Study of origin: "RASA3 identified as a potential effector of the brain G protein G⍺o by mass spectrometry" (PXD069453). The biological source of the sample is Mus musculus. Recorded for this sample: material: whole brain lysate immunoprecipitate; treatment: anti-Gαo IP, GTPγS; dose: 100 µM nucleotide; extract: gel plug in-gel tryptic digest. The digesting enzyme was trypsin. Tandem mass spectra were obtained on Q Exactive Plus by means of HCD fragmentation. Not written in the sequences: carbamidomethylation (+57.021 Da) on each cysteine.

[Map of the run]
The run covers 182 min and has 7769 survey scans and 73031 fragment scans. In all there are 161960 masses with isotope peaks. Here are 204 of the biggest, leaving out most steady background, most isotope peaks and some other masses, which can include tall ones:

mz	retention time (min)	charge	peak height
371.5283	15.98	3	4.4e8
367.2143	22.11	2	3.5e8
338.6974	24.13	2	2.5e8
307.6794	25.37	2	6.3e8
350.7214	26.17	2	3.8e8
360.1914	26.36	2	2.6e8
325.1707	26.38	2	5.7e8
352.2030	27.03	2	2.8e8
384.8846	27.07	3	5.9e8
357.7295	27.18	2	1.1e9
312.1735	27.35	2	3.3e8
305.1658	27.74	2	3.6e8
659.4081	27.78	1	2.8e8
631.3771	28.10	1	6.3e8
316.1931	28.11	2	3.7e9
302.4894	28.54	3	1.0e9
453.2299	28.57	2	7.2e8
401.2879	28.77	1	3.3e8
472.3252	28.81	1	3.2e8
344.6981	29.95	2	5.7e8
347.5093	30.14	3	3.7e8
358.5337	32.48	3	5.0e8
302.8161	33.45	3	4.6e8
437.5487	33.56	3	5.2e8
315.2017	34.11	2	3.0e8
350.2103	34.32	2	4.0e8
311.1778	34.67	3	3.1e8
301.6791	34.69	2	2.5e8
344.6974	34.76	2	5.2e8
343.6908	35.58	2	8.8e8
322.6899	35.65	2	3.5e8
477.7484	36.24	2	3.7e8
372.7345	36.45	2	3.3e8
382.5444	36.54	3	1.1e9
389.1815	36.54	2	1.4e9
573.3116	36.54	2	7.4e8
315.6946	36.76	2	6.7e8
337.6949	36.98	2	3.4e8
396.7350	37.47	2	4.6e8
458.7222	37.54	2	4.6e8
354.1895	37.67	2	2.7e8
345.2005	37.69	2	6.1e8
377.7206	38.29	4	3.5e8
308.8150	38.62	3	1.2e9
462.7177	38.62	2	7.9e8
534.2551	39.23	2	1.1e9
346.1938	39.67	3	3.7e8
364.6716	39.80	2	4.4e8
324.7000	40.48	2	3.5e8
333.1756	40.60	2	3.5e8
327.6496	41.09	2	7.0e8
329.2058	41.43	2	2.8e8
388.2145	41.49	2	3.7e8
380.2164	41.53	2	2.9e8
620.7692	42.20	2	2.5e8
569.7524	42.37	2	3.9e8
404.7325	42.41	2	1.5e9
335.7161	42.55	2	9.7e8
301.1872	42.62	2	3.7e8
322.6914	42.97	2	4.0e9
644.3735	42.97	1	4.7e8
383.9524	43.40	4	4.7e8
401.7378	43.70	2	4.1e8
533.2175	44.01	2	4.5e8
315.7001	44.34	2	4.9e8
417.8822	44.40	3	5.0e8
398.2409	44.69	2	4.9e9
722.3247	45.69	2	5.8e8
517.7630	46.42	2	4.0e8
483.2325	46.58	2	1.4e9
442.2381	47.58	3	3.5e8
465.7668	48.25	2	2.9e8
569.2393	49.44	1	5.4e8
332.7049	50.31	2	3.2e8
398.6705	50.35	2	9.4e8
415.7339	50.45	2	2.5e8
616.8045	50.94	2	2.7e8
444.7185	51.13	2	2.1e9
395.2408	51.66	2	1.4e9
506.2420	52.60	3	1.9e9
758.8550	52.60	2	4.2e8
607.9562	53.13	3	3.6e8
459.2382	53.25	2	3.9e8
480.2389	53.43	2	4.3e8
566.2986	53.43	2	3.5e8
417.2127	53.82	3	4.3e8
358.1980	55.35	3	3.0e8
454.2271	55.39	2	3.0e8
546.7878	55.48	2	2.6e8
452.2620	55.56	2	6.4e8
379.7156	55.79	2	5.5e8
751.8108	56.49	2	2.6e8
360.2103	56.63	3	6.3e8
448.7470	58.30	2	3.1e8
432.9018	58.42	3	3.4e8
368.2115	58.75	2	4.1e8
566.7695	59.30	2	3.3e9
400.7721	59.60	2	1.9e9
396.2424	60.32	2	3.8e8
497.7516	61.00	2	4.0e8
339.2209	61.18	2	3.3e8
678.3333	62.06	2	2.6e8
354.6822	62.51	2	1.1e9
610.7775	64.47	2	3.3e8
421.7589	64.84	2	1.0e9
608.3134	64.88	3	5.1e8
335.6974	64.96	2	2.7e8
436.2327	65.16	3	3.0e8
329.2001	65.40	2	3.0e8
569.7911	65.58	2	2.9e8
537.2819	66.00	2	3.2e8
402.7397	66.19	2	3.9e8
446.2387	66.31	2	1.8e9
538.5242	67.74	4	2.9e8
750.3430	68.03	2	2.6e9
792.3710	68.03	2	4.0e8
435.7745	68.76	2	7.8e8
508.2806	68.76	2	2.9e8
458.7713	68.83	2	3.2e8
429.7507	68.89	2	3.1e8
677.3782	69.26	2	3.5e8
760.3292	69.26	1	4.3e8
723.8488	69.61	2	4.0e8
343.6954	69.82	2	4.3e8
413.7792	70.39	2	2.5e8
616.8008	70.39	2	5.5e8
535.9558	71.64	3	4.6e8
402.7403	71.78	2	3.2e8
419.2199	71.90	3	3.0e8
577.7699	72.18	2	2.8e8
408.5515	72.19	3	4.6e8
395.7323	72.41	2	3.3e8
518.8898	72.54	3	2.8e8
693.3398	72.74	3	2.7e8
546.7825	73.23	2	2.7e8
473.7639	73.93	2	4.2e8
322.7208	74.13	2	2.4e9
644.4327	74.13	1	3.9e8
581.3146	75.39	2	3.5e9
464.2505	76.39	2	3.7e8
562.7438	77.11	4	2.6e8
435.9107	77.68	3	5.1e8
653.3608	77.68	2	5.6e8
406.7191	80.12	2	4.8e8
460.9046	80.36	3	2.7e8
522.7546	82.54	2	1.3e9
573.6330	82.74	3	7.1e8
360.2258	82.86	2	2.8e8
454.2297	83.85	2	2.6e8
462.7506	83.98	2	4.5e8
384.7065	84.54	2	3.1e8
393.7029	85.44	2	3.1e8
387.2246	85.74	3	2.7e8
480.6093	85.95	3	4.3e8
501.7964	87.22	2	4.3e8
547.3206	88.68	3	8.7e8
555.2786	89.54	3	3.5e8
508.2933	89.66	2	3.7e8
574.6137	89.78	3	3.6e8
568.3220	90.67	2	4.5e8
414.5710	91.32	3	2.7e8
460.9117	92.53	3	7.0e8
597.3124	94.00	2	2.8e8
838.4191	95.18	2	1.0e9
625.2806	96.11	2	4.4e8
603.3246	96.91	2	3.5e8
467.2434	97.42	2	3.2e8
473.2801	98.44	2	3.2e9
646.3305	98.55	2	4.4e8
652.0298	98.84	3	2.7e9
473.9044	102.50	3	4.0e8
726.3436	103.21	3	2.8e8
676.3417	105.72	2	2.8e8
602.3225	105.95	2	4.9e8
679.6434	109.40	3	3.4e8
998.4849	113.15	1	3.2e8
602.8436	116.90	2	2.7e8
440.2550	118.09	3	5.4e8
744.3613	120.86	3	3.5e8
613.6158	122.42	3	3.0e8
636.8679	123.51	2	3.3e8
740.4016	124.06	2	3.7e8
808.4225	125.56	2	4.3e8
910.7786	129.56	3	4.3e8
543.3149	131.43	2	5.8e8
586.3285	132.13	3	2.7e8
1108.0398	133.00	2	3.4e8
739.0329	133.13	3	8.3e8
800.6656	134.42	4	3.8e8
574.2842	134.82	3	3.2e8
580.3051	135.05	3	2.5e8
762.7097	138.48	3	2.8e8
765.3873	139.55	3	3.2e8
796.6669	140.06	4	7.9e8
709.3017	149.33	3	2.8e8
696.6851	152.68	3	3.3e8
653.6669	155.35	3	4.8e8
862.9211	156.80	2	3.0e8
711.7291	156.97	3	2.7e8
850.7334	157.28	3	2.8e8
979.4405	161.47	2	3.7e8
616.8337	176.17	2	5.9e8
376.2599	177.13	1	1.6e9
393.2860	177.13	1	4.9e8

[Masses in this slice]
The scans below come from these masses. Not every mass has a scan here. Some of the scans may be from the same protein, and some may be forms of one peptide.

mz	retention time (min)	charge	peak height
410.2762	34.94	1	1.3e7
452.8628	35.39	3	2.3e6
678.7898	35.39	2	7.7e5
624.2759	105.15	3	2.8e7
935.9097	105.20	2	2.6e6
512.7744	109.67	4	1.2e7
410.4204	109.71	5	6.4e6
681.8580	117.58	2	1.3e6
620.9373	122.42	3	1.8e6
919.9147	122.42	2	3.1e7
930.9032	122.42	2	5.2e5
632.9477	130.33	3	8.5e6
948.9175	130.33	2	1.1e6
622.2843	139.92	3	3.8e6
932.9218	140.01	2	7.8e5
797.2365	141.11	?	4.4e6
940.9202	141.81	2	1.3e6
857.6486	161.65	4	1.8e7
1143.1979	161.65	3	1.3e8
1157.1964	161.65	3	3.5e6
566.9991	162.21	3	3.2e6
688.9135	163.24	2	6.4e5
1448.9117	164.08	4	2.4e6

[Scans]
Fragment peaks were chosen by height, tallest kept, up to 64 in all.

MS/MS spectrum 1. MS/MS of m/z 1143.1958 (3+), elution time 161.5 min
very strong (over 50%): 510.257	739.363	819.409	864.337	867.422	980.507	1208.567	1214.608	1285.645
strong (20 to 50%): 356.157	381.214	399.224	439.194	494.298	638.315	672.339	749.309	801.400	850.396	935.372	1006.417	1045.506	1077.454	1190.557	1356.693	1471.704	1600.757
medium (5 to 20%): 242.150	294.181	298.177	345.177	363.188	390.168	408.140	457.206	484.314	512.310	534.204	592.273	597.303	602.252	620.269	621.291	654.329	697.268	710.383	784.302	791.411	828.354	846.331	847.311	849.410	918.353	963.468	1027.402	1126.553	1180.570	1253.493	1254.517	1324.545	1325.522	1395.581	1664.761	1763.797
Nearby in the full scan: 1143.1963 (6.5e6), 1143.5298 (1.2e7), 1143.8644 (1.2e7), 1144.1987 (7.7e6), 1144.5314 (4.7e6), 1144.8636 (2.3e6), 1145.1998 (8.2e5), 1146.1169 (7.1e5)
Annotation: y3 +ESK = 363.188, y4 +F = 510.257, y5 +Q = 638.315, y6 +T = 739.363, y7 +Q = 867.422, y8 +I = 980.507, y10 +AY = 1214.608, y11 +A = 1285.645, y12 +A = 1356.693, y13 +D = 1471.704, y14 +E = 1600.757, b3 +SPL = 298.177, b4 +T = 399.224, b5 +I = 512.310, b6 +C = 672.339, b7 +F = 819.409, b9 +PE = 1045.506, b10 +Y = 1208.567, b15 = 1664.761, y3-H2O = 345.177, y5-NH3 = 621.291, y7-H2O = 849.410, y7-NH3 = 850.396, y9-NH3 = 1126.553, b4-H2O = 381.214, b5-H2O = 494.298, b6-H2O = 654.329, b7-H2O = 801.400, b10-H2O = 1190.557, a5 = 484.314, a7 = 791.411, a10 = 1180.570, int IQ = 242.150, int PGSN = 356.157, int PEY = 390.168, int YED = 408.140, int PGSNT = 457.206, int CFPE = 534.204, int PGSNTY = 620.269
Best hit: SPLTICFPEYPGSNTYEDAAAYIQTQFESK 99%
From: Guanine nucleotide-binding protein G(o) subunit alpha (Gnao1, P18872)

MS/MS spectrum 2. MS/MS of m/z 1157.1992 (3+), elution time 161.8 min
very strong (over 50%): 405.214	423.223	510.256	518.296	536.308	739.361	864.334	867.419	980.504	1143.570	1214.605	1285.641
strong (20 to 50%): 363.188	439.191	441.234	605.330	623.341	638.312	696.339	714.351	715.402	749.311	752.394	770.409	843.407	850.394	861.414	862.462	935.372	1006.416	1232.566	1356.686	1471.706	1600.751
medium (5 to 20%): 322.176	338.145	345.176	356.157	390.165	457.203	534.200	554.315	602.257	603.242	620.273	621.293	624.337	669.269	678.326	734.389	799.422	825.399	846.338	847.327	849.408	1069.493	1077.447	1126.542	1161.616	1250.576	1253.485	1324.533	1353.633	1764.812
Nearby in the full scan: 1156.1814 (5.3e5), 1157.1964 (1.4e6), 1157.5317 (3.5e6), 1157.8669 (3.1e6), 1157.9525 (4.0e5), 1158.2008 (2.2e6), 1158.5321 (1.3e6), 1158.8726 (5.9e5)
Against scan 1, the neutral mass is about 42.01 Da heavier. Shared peaks include that scan's y6, y7, y8, y10, y11, y12, y13 and y14. Shifted by that mass: that scan's b4 to 441.234, b5 to 554.315, b6 to 714.351, b7 to 861.414, b10 to 1250.576.
Annotation: y3 +ESK = 363.188, y4 +F = 510.256, y5 +Q = 638.312, y6 +T = 739.361, y7 +Q = 867.419, y8 +I = 980.504, y9 +Y = 1143.570, y10 +A = 1214.605, y11 +A = 1285.641, y12 +A = 1356.686, y13 +D = 1471.706, y14 +E = 1600.751, b4 = 441.234, b5 +I = 554.315, b6 +C = 714.351, b7 +F = 861.414, b10 +PEY = 1250.576, y3-H2O = 345.176, y5-NH3 = 621.293, y7-H2O = 849.408, y7-NH3 = 850.394, y9-NH3 = 1126.542, b3-H2O = 322.176, b4-H2O = 423.223, b5-H2O = 536.308, b6-H2O = 696.339, b7-H2O = 843.407, b9-H2O = 1069.493, b10-H2O = 1232.566, int PGSN = 356.157, int PEY = 390.165, int YIQ = 405.214, int PGSNT = 457.203, int CFPE = 534.200
Best hit: [Acetyl]-SPLTICFPEYPGSNTYEDAAAYIQTQFESK 80%
From: Guanine nucleotide-binding protein G(o) subunit alpha (Gnao1, P18872), if the peptide is right

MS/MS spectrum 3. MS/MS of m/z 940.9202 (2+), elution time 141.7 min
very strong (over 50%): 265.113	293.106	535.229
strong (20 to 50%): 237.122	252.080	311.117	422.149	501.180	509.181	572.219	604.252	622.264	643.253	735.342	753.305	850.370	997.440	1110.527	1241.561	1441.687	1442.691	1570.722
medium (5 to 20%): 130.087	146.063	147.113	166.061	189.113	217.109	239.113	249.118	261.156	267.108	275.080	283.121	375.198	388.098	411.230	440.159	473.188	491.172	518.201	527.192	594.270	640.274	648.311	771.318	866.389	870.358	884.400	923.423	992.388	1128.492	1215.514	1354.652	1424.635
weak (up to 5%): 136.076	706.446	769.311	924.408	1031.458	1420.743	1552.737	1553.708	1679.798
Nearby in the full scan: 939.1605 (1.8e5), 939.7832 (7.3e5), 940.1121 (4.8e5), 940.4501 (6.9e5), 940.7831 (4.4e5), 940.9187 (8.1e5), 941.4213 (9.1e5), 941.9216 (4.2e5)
Annotation: y1 +K = 147.113, y2 +N = 261.156, y3 +N = 375.198, y4 +C = 535.229, y5 +I = 648.311, y6 +S = 735.342, y7 +D = 850.370, y8 +F = 997.440, y9 +L = 1110.527, y10 +M = 1241.561, y11 +L = 1354.652, y12 +S = 1441.687, y13 +E = 1570.722, b2 +[Acetyl]-MH = 311.117, b3 +E = 440.159, b4 +S = 527.192, b5 +L = 640.274, b6 +M = 771.318, b7 +L = 884.400, b8 +F = 1031.458, y1-NH3 = 130.087, y4-NH3 = 518.201, y12-NH3 = 1424.635, y13-NH3 = 1553.708, b2-H2O = 293.106, b3-H2O = 422.149, b4-H2O = 509.181, b5-H2O = 622.264, b6-H2O = 753.305, b7-H2O = 866.389, b9-H2O = 1128.492, b10-H2O = 1215.514, a1 = 146.063, a2 = 283.121, int HE-CO = 239.113, int HE = 267.108, int CN = 275.080, y12 isotope = 1442.691
Best hit: [Acetyl]-MHESLMLFDSICNNK 80%
From: Guanine nucleotide-binding protein G(o) subunit alpha (Gnao1, P18872), if the peptide is right

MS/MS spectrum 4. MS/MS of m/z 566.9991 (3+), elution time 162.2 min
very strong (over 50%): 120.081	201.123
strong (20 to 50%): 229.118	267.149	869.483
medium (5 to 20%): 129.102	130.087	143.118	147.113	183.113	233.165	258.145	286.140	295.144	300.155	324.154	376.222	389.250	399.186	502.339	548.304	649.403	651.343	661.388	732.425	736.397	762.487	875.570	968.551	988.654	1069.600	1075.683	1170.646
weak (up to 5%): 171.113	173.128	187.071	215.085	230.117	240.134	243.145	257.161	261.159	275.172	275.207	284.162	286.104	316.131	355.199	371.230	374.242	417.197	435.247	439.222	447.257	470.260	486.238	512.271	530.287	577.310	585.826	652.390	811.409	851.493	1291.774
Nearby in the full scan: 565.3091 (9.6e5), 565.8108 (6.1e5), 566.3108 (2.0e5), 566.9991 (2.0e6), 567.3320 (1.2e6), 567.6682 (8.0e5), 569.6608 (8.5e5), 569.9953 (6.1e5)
Annotation: y1 +K = 147.113, y2 +K = 275.207, y3 +N = 389.250, y4 +L = 502.339, y5 +F = 649.403, y6 +L = 762.487, y7 +I = 875.570, y8 +I = 988.654, y9 +S = 1075.683, b2 +FF = 295.144, y1-H2O = 129.102, y1-NH3 = 130.087, a2 = 267.149, int ILF = 374.242, int IDTS = 417.197, imm. F = 120.081
Best hit: FFIDTSIILFLNKK 99%
From: Guanine nucleotide-binding protein G(o) subunit alpha (Gnao1, P18872)

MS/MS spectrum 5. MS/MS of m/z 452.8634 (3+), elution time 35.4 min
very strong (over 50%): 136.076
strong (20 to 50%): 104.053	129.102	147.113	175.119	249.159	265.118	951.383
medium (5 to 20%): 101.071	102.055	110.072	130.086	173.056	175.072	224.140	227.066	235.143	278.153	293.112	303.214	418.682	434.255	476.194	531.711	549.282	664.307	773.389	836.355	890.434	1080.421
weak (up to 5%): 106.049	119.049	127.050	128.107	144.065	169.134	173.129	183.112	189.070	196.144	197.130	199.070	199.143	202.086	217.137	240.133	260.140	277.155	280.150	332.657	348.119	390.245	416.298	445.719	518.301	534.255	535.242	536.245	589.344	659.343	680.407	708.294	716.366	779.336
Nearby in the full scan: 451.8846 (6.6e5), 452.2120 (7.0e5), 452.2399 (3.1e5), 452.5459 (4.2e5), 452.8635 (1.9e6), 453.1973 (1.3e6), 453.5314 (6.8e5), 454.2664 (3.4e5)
Annotation: y1 +R = 175.119, y2 +K = 303.214, y3 +M = 434.255, y4 +D = 549.282, y5 +D = 664.307, y5^2+ = 332.657, y6 +D = 779.336, y7 +G = 836.355, y7^2+ = 418.682, y8 +D = 951.383, y8^2+ = 476.194, y9 +E = 1080.421, b2 +IY = 277.155, y9-H2O^2+ = 531.711, a2 = 249.159, int DG = 173.056, int MK = 260.140, int YE-CO = 265.118, int YE = 293.112, imm. E = 102.055, imm. M = 104.053, imm. Y = 136.076
Best hit: IYEDGDDDMKR 99%
From: Calcyclin-binding protein (Cacybp, Q9CXW3)

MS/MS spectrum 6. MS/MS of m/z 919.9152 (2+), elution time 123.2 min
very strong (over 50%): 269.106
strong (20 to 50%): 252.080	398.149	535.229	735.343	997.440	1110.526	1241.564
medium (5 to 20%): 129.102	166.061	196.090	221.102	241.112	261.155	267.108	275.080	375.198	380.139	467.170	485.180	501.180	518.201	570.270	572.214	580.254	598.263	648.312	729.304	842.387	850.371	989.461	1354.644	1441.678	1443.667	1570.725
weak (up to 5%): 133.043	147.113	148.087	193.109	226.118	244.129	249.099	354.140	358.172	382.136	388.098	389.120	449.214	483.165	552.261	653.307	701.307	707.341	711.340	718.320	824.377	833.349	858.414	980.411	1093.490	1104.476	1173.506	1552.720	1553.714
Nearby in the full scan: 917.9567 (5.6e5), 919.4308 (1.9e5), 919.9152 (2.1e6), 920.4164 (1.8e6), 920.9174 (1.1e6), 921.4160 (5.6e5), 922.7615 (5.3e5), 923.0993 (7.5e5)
Annotation: y1 +K = 147.113, y2 +N = 261.155, y3 +N = 375.198, y4 +C = 535.229, y5 +I = 648.312, y6 +S = 735.343, y7 +D = 850.371, y8 +F = 997.440, y9 +L = 1110.526, y10 +M = 1241.564, y11 +L = 1354.644, y12 +S = 1441.678, y13 +E = 1570.725, b2 +MH = 269.106, b3 +E = 398.149, b4 +S = 485.180, b5 +L = 598.263, b6 +M = 729.304, b7 +L = 842.387, b8 +F = 989.461, b9 +D = 1104.476, y1-H2O = 129.102, y2-NH3 = 244.129, y3-NH3 = 358.172, y4-NH3 = 518.201, y6-NH3 = 718.320, y7-NH3 = 833.349, y8-NH3 = 980.411, y9-NH3 = 1093.490, y13-H2O = 1552.720, b3-H2O = 380.139, b4-H2O = 467.170, b5-H2O = 580.254, b7-H2O = 824.377, b10-H2O = 1173.506, a2 = 241.112, a5 = 570.270, a6 = 701.307, int HE-H2O = 249.099, int HE = 267.108, int CN = 275.080, int HES = 354.140, int CNN = 389.120, imm. C(cam) = 133.043, y13-H2O isotope = 1553.714
Best hit: MHESLMLFDSICNNK 99%
From: Guanine nucleotide-binding protein G(o) subunit alpha (Gnao1, P18872)

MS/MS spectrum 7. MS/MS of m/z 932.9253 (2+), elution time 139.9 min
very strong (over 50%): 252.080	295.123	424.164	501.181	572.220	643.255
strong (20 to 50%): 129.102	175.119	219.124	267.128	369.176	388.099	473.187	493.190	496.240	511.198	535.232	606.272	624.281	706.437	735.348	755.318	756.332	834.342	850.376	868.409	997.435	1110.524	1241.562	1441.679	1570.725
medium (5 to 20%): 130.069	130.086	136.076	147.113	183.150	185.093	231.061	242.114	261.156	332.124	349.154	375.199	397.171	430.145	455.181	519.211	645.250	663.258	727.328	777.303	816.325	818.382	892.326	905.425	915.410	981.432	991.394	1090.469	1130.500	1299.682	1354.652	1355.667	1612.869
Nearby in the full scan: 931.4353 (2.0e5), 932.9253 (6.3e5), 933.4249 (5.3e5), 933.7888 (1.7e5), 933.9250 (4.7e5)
Compared with scan 6, the neutral mass is about 26.02 Da heavier. Recurring here: scan 6's y6, y7, y8, y9, y10, y11, y12 and y13. Shifted by that mass: that scan's b2 to 295.123, b3 to 424.164, b4 to 511.198, b5 to 624.281, b6 to 755.318.
Annotation: y1 +K = 147.113, y2 +N = 261.156, y3 +N = 375.199, y4 +C = 535.232, y6 +SI = 735.348, y7 +D = 850.376, y8 +F = 997.435, y9 +L = 1110.524, y10 +M = 1241.562, y11 +L = 1354.652, y12 +S = 1441.679, y13 +E = 1570.725, b2 +[Delta:H(2)C(2)]-MH = 295.123, b3 +E = 424.164, b4 +S = 511.198, b5 +L = 624.281, b6 +M = 755.318, b7 +L = 868.409, b9 +FD = 1130.500, y1-H2O = 129.102, y1-NH3 = 130.086, b4-H2O = 493.190, b5-H2O = 606.272, a1 = 130.069, a2 = 267.128, a6 = 727.328, y11 isotope = 1355.667
Best hit: [Delta:H(2)C(2)]-MHESLMLFDSICNNK 90%
From: Guanine nucleotide-binding protein G(o) subunit alpha (Gnao1, P18872)

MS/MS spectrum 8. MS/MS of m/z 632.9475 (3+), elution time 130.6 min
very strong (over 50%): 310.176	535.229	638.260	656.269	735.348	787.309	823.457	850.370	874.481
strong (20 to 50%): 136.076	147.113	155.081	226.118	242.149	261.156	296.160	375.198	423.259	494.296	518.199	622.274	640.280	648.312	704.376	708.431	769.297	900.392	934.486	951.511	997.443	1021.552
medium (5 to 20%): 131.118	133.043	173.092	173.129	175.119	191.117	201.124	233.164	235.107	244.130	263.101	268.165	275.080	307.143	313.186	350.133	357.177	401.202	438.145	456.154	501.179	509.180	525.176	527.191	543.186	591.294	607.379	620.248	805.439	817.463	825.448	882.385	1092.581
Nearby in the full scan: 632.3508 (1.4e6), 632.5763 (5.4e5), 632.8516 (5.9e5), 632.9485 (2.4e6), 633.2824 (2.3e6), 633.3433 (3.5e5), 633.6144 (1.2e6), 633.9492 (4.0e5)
Compared with scan 6, the neutral mass is about 58.00 Da heavier. Shared peaks include scan 6's y1, y2, y3, y4, y5, y6, y7 and y8. Shifted by that mass: scan 6's b3 to 456.154, b4 to 543.186, b5 to 656.269, b6 to 787.309, b7 to 900.392.
Annotation: y1 +K = 147.113, y2 +N = 261.156, y3 +N = 375.198, y4 +C = 535.229, y5 +I = 648.312, y6 +S = 735.348, y7 +D = 850.370, y8 +F = 997.443, b3 +[Acetyl]-M[Oxidation]HE = 456.154, b4 +S = 543.186, b5 +L = 656.269, b6 +M = 787.309, b7 +L = 900.392, y2-NH3 = 244.130, y4-NH3 = 518.199, b3-H2O = 438.145, b4-H2O = 525.176, b5-H2O = 638.260, b6-H2O = 769.297, b7-H2O = 882.385, int SL-CO = 173.129, int SL = 201.124, int FD-CO = 235.107, int FD = 263.101, int CN = 275.080, int FDS = 350.133, imm. C(cam) = 133.043
Best hit: [Acetyl]-M[Oxidation]HESLMLFDSICNNK 85%
From: Guanine nucleotide-binding protein G(o) subunit alpha (Gnao1, P18872)

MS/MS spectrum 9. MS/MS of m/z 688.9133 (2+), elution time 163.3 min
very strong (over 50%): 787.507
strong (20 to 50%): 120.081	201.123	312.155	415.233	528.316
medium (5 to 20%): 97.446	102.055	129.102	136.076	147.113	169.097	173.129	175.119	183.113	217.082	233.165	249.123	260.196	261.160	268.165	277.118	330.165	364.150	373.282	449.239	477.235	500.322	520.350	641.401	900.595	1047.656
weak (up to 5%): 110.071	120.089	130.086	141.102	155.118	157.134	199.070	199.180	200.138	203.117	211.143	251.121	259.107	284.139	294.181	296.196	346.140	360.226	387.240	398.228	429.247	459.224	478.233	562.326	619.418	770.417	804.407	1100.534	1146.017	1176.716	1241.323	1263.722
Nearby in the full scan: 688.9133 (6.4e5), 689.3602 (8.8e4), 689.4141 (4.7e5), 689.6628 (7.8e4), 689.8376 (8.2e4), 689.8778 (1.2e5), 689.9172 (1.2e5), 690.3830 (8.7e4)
Annotation: y1 +K = 147.113, y2 +L = 260.196, y3 +L = 373.282, y4 +F = 520.350, y5 +V = 619.418, y7 +PA = 787.507, y8 +I = 900.595, y9 +F = 1047.656, y10 +E = 1176.716, y11 +S = 1263.722, b2 +LS = 201.123, b3 +E = 330.165, b4 +F = 477.235, y1-H2O = 129.102, y1-NH3 = 130.086, b2-H2O = 183.113, b3-H2O = 312.155, b4-H2O = 459.224, a2 = 173.129, a4 = 449.239, int PA-CO = 141.102, int PA = 169.097, int SE-H2O = 199.070, int IP = 211.143, int SE = 217.082, int FI-CO = 233.165, int EF-CO = 249.123, int EF-H2O = 259.107, int FI = 261.160, int PAV = 268.165, int EF = 277.118, int SEF-H2O = 346.140, int VFL = 360.226, int SEF = 364.150, int PAVF = 415.233, int FIPA = 429.247, int PAVFL = 528.316, int PAVFLL = 641.401, imm. E = 102.055, imm. F = 120.081
Best hit: LSEFIPAVFLLK 99%
From: WASH complex subunit 5 (Washc5, Q8C2E7)

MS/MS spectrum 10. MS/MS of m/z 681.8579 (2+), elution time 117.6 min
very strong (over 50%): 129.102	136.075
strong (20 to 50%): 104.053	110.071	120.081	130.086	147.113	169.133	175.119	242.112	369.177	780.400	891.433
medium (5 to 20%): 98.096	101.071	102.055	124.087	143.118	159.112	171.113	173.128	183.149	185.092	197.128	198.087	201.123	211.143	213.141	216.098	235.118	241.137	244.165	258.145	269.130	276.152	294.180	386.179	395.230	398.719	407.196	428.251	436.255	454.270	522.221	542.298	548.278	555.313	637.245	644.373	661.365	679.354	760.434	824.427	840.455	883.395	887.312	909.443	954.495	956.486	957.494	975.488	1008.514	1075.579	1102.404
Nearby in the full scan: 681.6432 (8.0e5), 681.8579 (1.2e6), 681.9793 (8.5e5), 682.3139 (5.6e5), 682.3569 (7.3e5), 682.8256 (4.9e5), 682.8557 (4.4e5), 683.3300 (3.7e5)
Annotation: y1 +K = 147.113, y2 +F = 294.180, y3 +T = 395.230, y4 +F = 542.298, y5 +H = 679.354, y6 +T = 780.400, y7 +E = 909.443, y8 +V = 1008.514, b2 +TT[Dehydrated] = 185.092, b3 +G = 242.112, b5 +IV = 454.270, y1-H2O = 129.102, y1-NH3 = 130.086, y7-H2O = 891.433, b5-H2O = 436.255, int THF = 386.179, imm. E = 102.055, imm. H = 110.071, imm. F = 120.081
Best hit: TT[Dehydrated]GIVETHFTFK 55%; alternatively T[Dehydrated]TGIVETHFTFK 35%
The fragments leave the site open.
From: Guanine nucleotide-binding protein G(o) subunit alpha (Gnao1, P18872) (or a close relative)

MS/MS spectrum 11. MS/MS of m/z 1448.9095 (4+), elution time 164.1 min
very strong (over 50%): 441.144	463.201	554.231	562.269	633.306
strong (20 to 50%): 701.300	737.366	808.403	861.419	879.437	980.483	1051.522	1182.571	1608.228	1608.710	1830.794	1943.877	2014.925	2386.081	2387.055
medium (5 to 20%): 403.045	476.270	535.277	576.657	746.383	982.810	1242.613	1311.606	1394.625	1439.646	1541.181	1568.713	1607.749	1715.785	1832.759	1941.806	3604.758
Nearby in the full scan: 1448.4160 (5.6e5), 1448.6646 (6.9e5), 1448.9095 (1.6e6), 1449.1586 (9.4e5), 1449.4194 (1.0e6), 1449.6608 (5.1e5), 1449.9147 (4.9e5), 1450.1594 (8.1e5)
Annotation: -
Best hit: unassigned

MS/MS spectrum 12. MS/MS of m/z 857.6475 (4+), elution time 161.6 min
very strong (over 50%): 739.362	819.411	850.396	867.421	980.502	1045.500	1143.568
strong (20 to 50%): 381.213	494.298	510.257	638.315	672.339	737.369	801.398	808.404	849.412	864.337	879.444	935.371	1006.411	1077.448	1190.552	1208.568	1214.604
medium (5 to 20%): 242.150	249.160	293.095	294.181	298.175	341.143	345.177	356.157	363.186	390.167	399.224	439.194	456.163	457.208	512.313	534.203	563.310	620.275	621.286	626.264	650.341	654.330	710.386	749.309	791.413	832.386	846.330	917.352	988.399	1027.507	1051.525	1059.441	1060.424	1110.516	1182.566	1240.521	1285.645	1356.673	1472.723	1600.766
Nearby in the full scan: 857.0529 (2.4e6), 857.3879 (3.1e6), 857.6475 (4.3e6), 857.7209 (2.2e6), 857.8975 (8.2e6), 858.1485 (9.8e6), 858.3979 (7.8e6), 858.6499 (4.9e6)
Same neutral mass as scan 1, in a different charge state and at about the same time. The peaks in common include that scan's y5, y6, y7, y8, y10, y11, y12 and y14.
Annotation: y3 +ESK = 363.186, y4 +F = 510.257, y5 +Q = 638.315, y6 +T = 739.362, y7 +Q = 867.421, y8 +I = 980.502, y9 +Y = 1143.568, y10 +A = 1214.604, y11 +A = 1285.645, y12 +A = 1356.673, y14 +ED = 1600.766, y20^2+ = 1110.516, b3 +SPL = 298.175, b4 +T = 399.224, b5 +I = 512.313, b6 +C = 672.339, b7 +F = 819.411, b9 +PE = 1045.500, b10 +Y = 1208.568, y3-H2O = 345.177, y5-NH3 = 621.286, y7-H2O = 849.412, y7-NH3 = 850.396, b4-H2O = 381.213, b5-H2O = 494.298, b6-H2O = 654.330, b7-H2O = 801.398, b10-H2O = 1190.552, a7 = 791.413, int IQ = 242.150, int PGSN = 356.157, int PEY = 390.167, int CFPE = 534.203
Best hit: SPLTICFPEYPGSNTYEDAAAYIQTQFESK 99%
From: Guanine nucleotide-binding protein G(o) subunit alpha (Gnao1, P18872)

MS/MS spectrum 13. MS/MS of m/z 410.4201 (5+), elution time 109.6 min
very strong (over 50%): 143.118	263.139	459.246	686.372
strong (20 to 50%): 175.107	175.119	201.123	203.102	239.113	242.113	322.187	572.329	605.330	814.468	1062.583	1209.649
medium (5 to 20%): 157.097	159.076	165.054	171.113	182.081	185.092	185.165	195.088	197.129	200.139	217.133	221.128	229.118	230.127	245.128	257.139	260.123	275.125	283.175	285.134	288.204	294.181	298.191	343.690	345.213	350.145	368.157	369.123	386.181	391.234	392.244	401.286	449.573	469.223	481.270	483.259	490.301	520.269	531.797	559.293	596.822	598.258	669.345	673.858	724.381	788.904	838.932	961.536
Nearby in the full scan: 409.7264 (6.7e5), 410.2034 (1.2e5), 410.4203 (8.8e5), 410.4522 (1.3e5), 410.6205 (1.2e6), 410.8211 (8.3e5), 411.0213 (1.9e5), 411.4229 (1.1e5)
Annotation: y1 +R = 175.119, y2 +F = 322.187, y3 +H = 459.246, y3^2+ = 230.127, y4 +L = 572.329, y5 +N = 686.372, y5^2+ = 343.690, y6 +K = 814.468, y7 +F = 961.536, y7^2+ = 481.270, y8 +T = 1062.583, y8^2+ = 531.797, y9 +F = 1209.649, y9^2+ = 605.330, y10^2+ +H = 673.858, y10^3+ = 449.573, y11^2+ +T = 724.381, y11^3+ = 483.259, y12^2+ +E = 788.904, y13^3+ +V = 559.293, b2 +TT = 203.102, b3 +G = 260.123, y5-NH3 = 669.345, y9-NH3^2+ = 596.822, b2-H2O = 185.092, b3-H2O = 242.113, a2 = 175.107, int GI-CO = 143.118, int TG = 159.076, int GI = 171.113, int VE-CO = 201.123, int VE = 229.118, int TH = 239.113, int HF-CO = 257.139, int HF = 285.134, int ETH-H2O = 350.145, int ETH = 368.157, int THF = 386.181
Best hit: TTGIVETHFTFKNLHFR 99%
From: Guanine nucleotide-binding protein G(o) subunit alpha (Gnao1, P18872)

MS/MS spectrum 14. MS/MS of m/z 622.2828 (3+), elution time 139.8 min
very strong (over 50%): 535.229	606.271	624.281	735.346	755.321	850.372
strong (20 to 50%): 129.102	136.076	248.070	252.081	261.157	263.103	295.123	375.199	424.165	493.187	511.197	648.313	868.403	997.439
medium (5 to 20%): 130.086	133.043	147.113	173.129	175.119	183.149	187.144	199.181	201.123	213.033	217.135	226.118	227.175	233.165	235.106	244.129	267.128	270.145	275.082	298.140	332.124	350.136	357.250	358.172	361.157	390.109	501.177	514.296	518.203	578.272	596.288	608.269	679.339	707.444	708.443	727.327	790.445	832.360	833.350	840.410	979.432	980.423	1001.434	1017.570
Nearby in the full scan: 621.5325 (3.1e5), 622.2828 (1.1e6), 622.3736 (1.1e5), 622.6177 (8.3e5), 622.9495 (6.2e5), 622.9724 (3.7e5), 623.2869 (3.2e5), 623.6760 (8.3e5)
The same neutral mass as scan 7, at another charge and at about the same time. Recurring here: that scan's b7, y1, y2, y3, y4, y6, y7 and y8.
Annotation: y1 +K = 147.113, y2 +N = 261.157, y3 +N = 375.199, y4 +C = 535.229, y5 +I = 648.313, y6 +S = 735.346, y7 +D = 850.372, y8 +F = 997.439, b2 +[Delta:H(2)C(2)]-MH = 295.123, b3 +E = 424.165, b4 +S = 511.197, b5 +L = 624.281, b6 +M = 755.321, b7 +L = 868.403, y1-H2O = 129.102, y1-NH3 = 130.086, y2-NH3 = 244.129, y3-NH3 = 358.172, y4-NH3 = 518.203, y7-H2O = 832.360, y7-NH3 = 833.350, y8-H2O = 979.432, y8-NH3 = 980.423, b4-H2O = 493.187, b5-H2O = 606.271, a2 = 267.128, a5 = 596.288, a6 = 727.327, a7 = 840.410, int SL-CO = 173.129, int SL = 201.123, int FD-CO = 235.106, int FD = 263.103, int CN = 275.082, int FDS-H2O = 332.124, int FDS = 350.136, int SIC = 361.157, imm. C(cam) = 133.043
Best hit: [Delta:H(2)C(2)]-MHESLMLFDSICNNK 90%
From: Guanine nucleotide-binding protein G(o) subunit alpha (Gnao1, P18872)

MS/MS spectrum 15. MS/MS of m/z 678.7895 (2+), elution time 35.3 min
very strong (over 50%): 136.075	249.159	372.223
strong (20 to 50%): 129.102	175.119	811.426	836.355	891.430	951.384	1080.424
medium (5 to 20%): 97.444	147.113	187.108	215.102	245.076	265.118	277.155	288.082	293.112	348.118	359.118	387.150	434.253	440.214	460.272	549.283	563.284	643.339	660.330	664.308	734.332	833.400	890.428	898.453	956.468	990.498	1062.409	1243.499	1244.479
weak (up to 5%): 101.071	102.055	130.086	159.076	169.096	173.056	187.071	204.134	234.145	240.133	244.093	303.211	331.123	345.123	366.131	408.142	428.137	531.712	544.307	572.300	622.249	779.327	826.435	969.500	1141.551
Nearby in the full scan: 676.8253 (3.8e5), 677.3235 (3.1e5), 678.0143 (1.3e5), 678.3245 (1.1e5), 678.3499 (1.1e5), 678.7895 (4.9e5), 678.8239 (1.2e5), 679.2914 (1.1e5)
Same neutral mass as scan 5, in a different charge state and at about the same time. The peaks in common include scan 5's y2, y3, y4, y5, y6, y7, y8 and y9.
Annotation: y1 +R = 175.119, y2 +K = 303.211, y3 +M = 434.253, y4 +D = 549.283, y5 +D = 664.308, y6 +D = 779.327, y7 +G = 836.355, y8 +D = 951.384, y9 +E = 1080.424, y10 +Y = 1243.499, y10^2+ = 622.249, b2 +IY = 277.155, y9-H2O = 1062.409, y9-H2O^2+ = 531.712, a2 = 249.159, int DG = 173.056, int ED = 245.076, int YE-CO = 265.118, int DGD = 288.082, int YE = 293.112, int YED = 408.142, imm. E = 102.055, imm. Y = 136.075
Best hit: IYEDGDDDMKR 99%
From: Calcyclin-binding protein (Cacybp, Q9CXW3)

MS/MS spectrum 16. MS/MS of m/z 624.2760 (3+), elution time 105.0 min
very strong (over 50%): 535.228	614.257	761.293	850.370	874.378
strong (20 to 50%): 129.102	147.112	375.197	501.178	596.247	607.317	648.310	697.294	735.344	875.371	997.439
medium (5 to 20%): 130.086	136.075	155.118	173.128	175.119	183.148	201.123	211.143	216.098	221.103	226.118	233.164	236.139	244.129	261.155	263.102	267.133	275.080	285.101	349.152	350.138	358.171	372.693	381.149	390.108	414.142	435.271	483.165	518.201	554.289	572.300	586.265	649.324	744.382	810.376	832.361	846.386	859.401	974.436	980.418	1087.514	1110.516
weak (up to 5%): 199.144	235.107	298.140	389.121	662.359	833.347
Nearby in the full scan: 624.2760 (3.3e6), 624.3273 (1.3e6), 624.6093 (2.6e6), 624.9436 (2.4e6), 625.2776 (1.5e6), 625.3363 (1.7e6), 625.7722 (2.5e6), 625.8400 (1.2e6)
Relative to scan 8, the neutral mass is about 26.01 Da lighter. Recurring here: scan 8's y1, y2, y3, y4, y5, y6, y7 and y8. Moved by the same mass: scan 8's b6 to 761.293, b7 to 874.378.
Annotation: y1 +K = 147.112, y2 +N = 261.155, y3 +N = 375.197, y4 +C = 535.228, y5 +I = 648.310, y6 +S = 735.344, y7 +D = 850.370, y8 +F = 997.439, y9 +L = 1110.516, b2 +M[Oxidation]H = 285.101, b3 +E = 414.142, b4 +S = 501.178, b5 +L = 614.257, b6 +M[Oxidation] = 761.293, b6^2+ = 381.149, b7 +L = 874.378, y1-H2O = 129.102, y1-NH3 = 130.086, y2-NH3 = 244.129, y3-NH3 = 358.171, y4-NH3 = 518.201, y7-H2O = 832.361, y7-NH3 = 833.347, y8-NH3 = 980.418, b2-CH4SO = 221.103, b4-H2O = 483.165, b5-H2O = 596.247, b6-CH4SO = 697.294, b7-CH4SO = 810.376, a5 = 586.265, a7 = 846.386, int SL-CO = 173.128, int SL = 201.123, int FD-CO = 235.107, int FD = 263.102, int CN = 275.080, int CNN = 389.121
Best hit: M[Oxidation]HESLM[Oxidation]LFDSICNNK 99%
From: Guanine nucleotide-binding protein G(o) subunit alpha (Gnao1, P18872)

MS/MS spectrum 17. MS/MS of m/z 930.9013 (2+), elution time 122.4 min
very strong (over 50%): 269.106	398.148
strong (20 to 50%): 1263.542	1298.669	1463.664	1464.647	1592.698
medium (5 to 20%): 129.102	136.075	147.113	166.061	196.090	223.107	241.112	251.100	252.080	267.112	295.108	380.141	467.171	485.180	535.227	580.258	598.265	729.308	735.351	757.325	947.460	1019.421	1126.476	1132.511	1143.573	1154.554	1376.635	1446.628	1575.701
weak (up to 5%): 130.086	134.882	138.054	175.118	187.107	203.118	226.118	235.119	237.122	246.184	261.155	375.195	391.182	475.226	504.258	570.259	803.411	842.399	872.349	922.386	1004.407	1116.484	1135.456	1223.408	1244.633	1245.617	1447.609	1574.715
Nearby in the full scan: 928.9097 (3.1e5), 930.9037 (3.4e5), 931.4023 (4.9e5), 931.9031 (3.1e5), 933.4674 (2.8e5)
Relative to scan 6, the neutral mass is about 21.97 Da heavier. Shared peaks include that scan's b5, b6, b7, y1, y2, y3, y4 and y6. Shifted by that mass: scan 6's y7 to 872.349, y8 to 1019.421, y9 to 1132.511, y10 to 1263.542, y11 to 1376.635.
Annotation: y1 +K = 147.113, y2 +N = 261.155, y3 +N = 375.195, y4 +C = 535.227, y6 +SI = 735.351, y7 +D[Cation:Na] = 872.349, y8 +F = 1019.421, y9 +L = 1132.511, y10 +M = 1263.542, y11 +L = 1376.635, y12 +S = 1463.664, y13 +E = 1592.698, b2 +MH = 269.106, b3 +E = 398.148, b4 +S = 485.180, b5 +L = 598.265, b6 +M = 729.308, b7 +L = 842.399, b9 +FD[Cation:Na] = 1126.476, y1-H2O = 129.102, y1-NH3 = 130.086, y12-NH3 = 1446.628, y13-H2O = 1574.715, y13-NH3 = 1575.701, b2-H2O = 251.100, b3-H2O = 380.141, b4-H2O = 467.171, b5-H2O = 580.258, a2 = 241.112, prec-NH3^2+ = 922.386
Best hit: MHESLMLFDSICNNK plus a sodium ion in place of a proton (+21.982 Da), site not determined 90%
From: Guanine nucleotide-binding protein G(o) subunit alpha (Gnao1, P18872)

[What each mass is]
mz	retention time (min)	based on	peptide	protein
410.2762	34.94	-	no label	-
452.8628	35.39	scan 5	IYEDGDDDMKR	Cacybp
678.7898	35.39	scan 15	IYEDGDDDMKR	Cacybp
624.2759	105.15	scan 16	M[Oxidation]HESLM[Oxidation]LFDSICNNK	Gnao1
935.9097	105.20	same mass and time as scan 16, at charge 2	M[Oxidation]HESLM[Oxidation]LFDSICNNK	Gnao1
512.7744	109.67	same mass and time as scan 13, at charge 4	TTGIVETHFTFKNLHFR	Gnao1
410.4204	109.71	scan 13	TTGIVETHFTFKNLHFR	Gnao1
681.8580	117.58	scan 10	TT[Dehydrated]GIVETHFTFK (site uncertain)	Gnao1 (or a close relative)
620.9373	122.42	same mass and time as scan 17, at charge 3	MHESLMLFDSICNNK + a sodium ion in place of a proton (+21.982 Da) (site open)	Gnao1
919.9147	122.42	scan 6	MHESLMLFDSICNNK	Gnao1
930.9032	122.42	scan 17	MHESLMLFDSICNNK with a sodium ion in place of a proton (+21.982 Da) (unlocalised)	Gnao1
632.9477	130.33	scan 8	[Acetyl]-M[Oxidation]HESLMLFDSICNNK	Gnao1
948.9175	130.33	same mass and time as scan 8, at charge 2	[Acetyl]-M[Oxidation]HESLMLFDSICNNK	Gnao1
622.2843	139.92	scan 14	[Delta:H(2)C(2)]-MHESLMLFDSICNNK	Gnao1
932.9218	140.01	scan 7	[Delta:H(2)C(2)]-MHESLMLFDSICNNK	Gnao1
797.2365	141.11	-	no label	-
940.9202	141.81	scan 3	[Acetyl]-MHESLMLFDSICNNK (uncertain)	Gnao1, if the peptide is right
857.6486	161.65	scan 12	SPLTICFPEYPGSNTYEDAAAYIQTQFESK	Gnao1
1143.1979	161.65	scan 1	SPLTICFPEYPGSNTYEDAAAYIQTQFESK	Gnao1
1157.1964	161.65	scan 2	[Acetyl]-SPLTICFPEYPGSNTYEDAAAYIQTQFESK (uncertain)	Gnao1, if the peptide is right
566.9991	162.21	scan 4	FFIDTSIILFLNKK	Gnao1
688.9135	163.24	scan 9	LSEFIPAVFLLK	Washc5
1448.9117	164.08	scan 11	no label	-

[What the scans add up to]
- Scans 1, 4, 6, 7, 8, 10, 12, 13, 14, 16 and 17: 5 peptides of Guanine nucleotide-binding protein G(o) subunit alpha (Gnao1, P18872). These scans cover residues 182-198, 244-272 and 282-311 of its 354 residues. 1 of the peptides could also come from a close relative. Scans 2 and 3 may belong here too.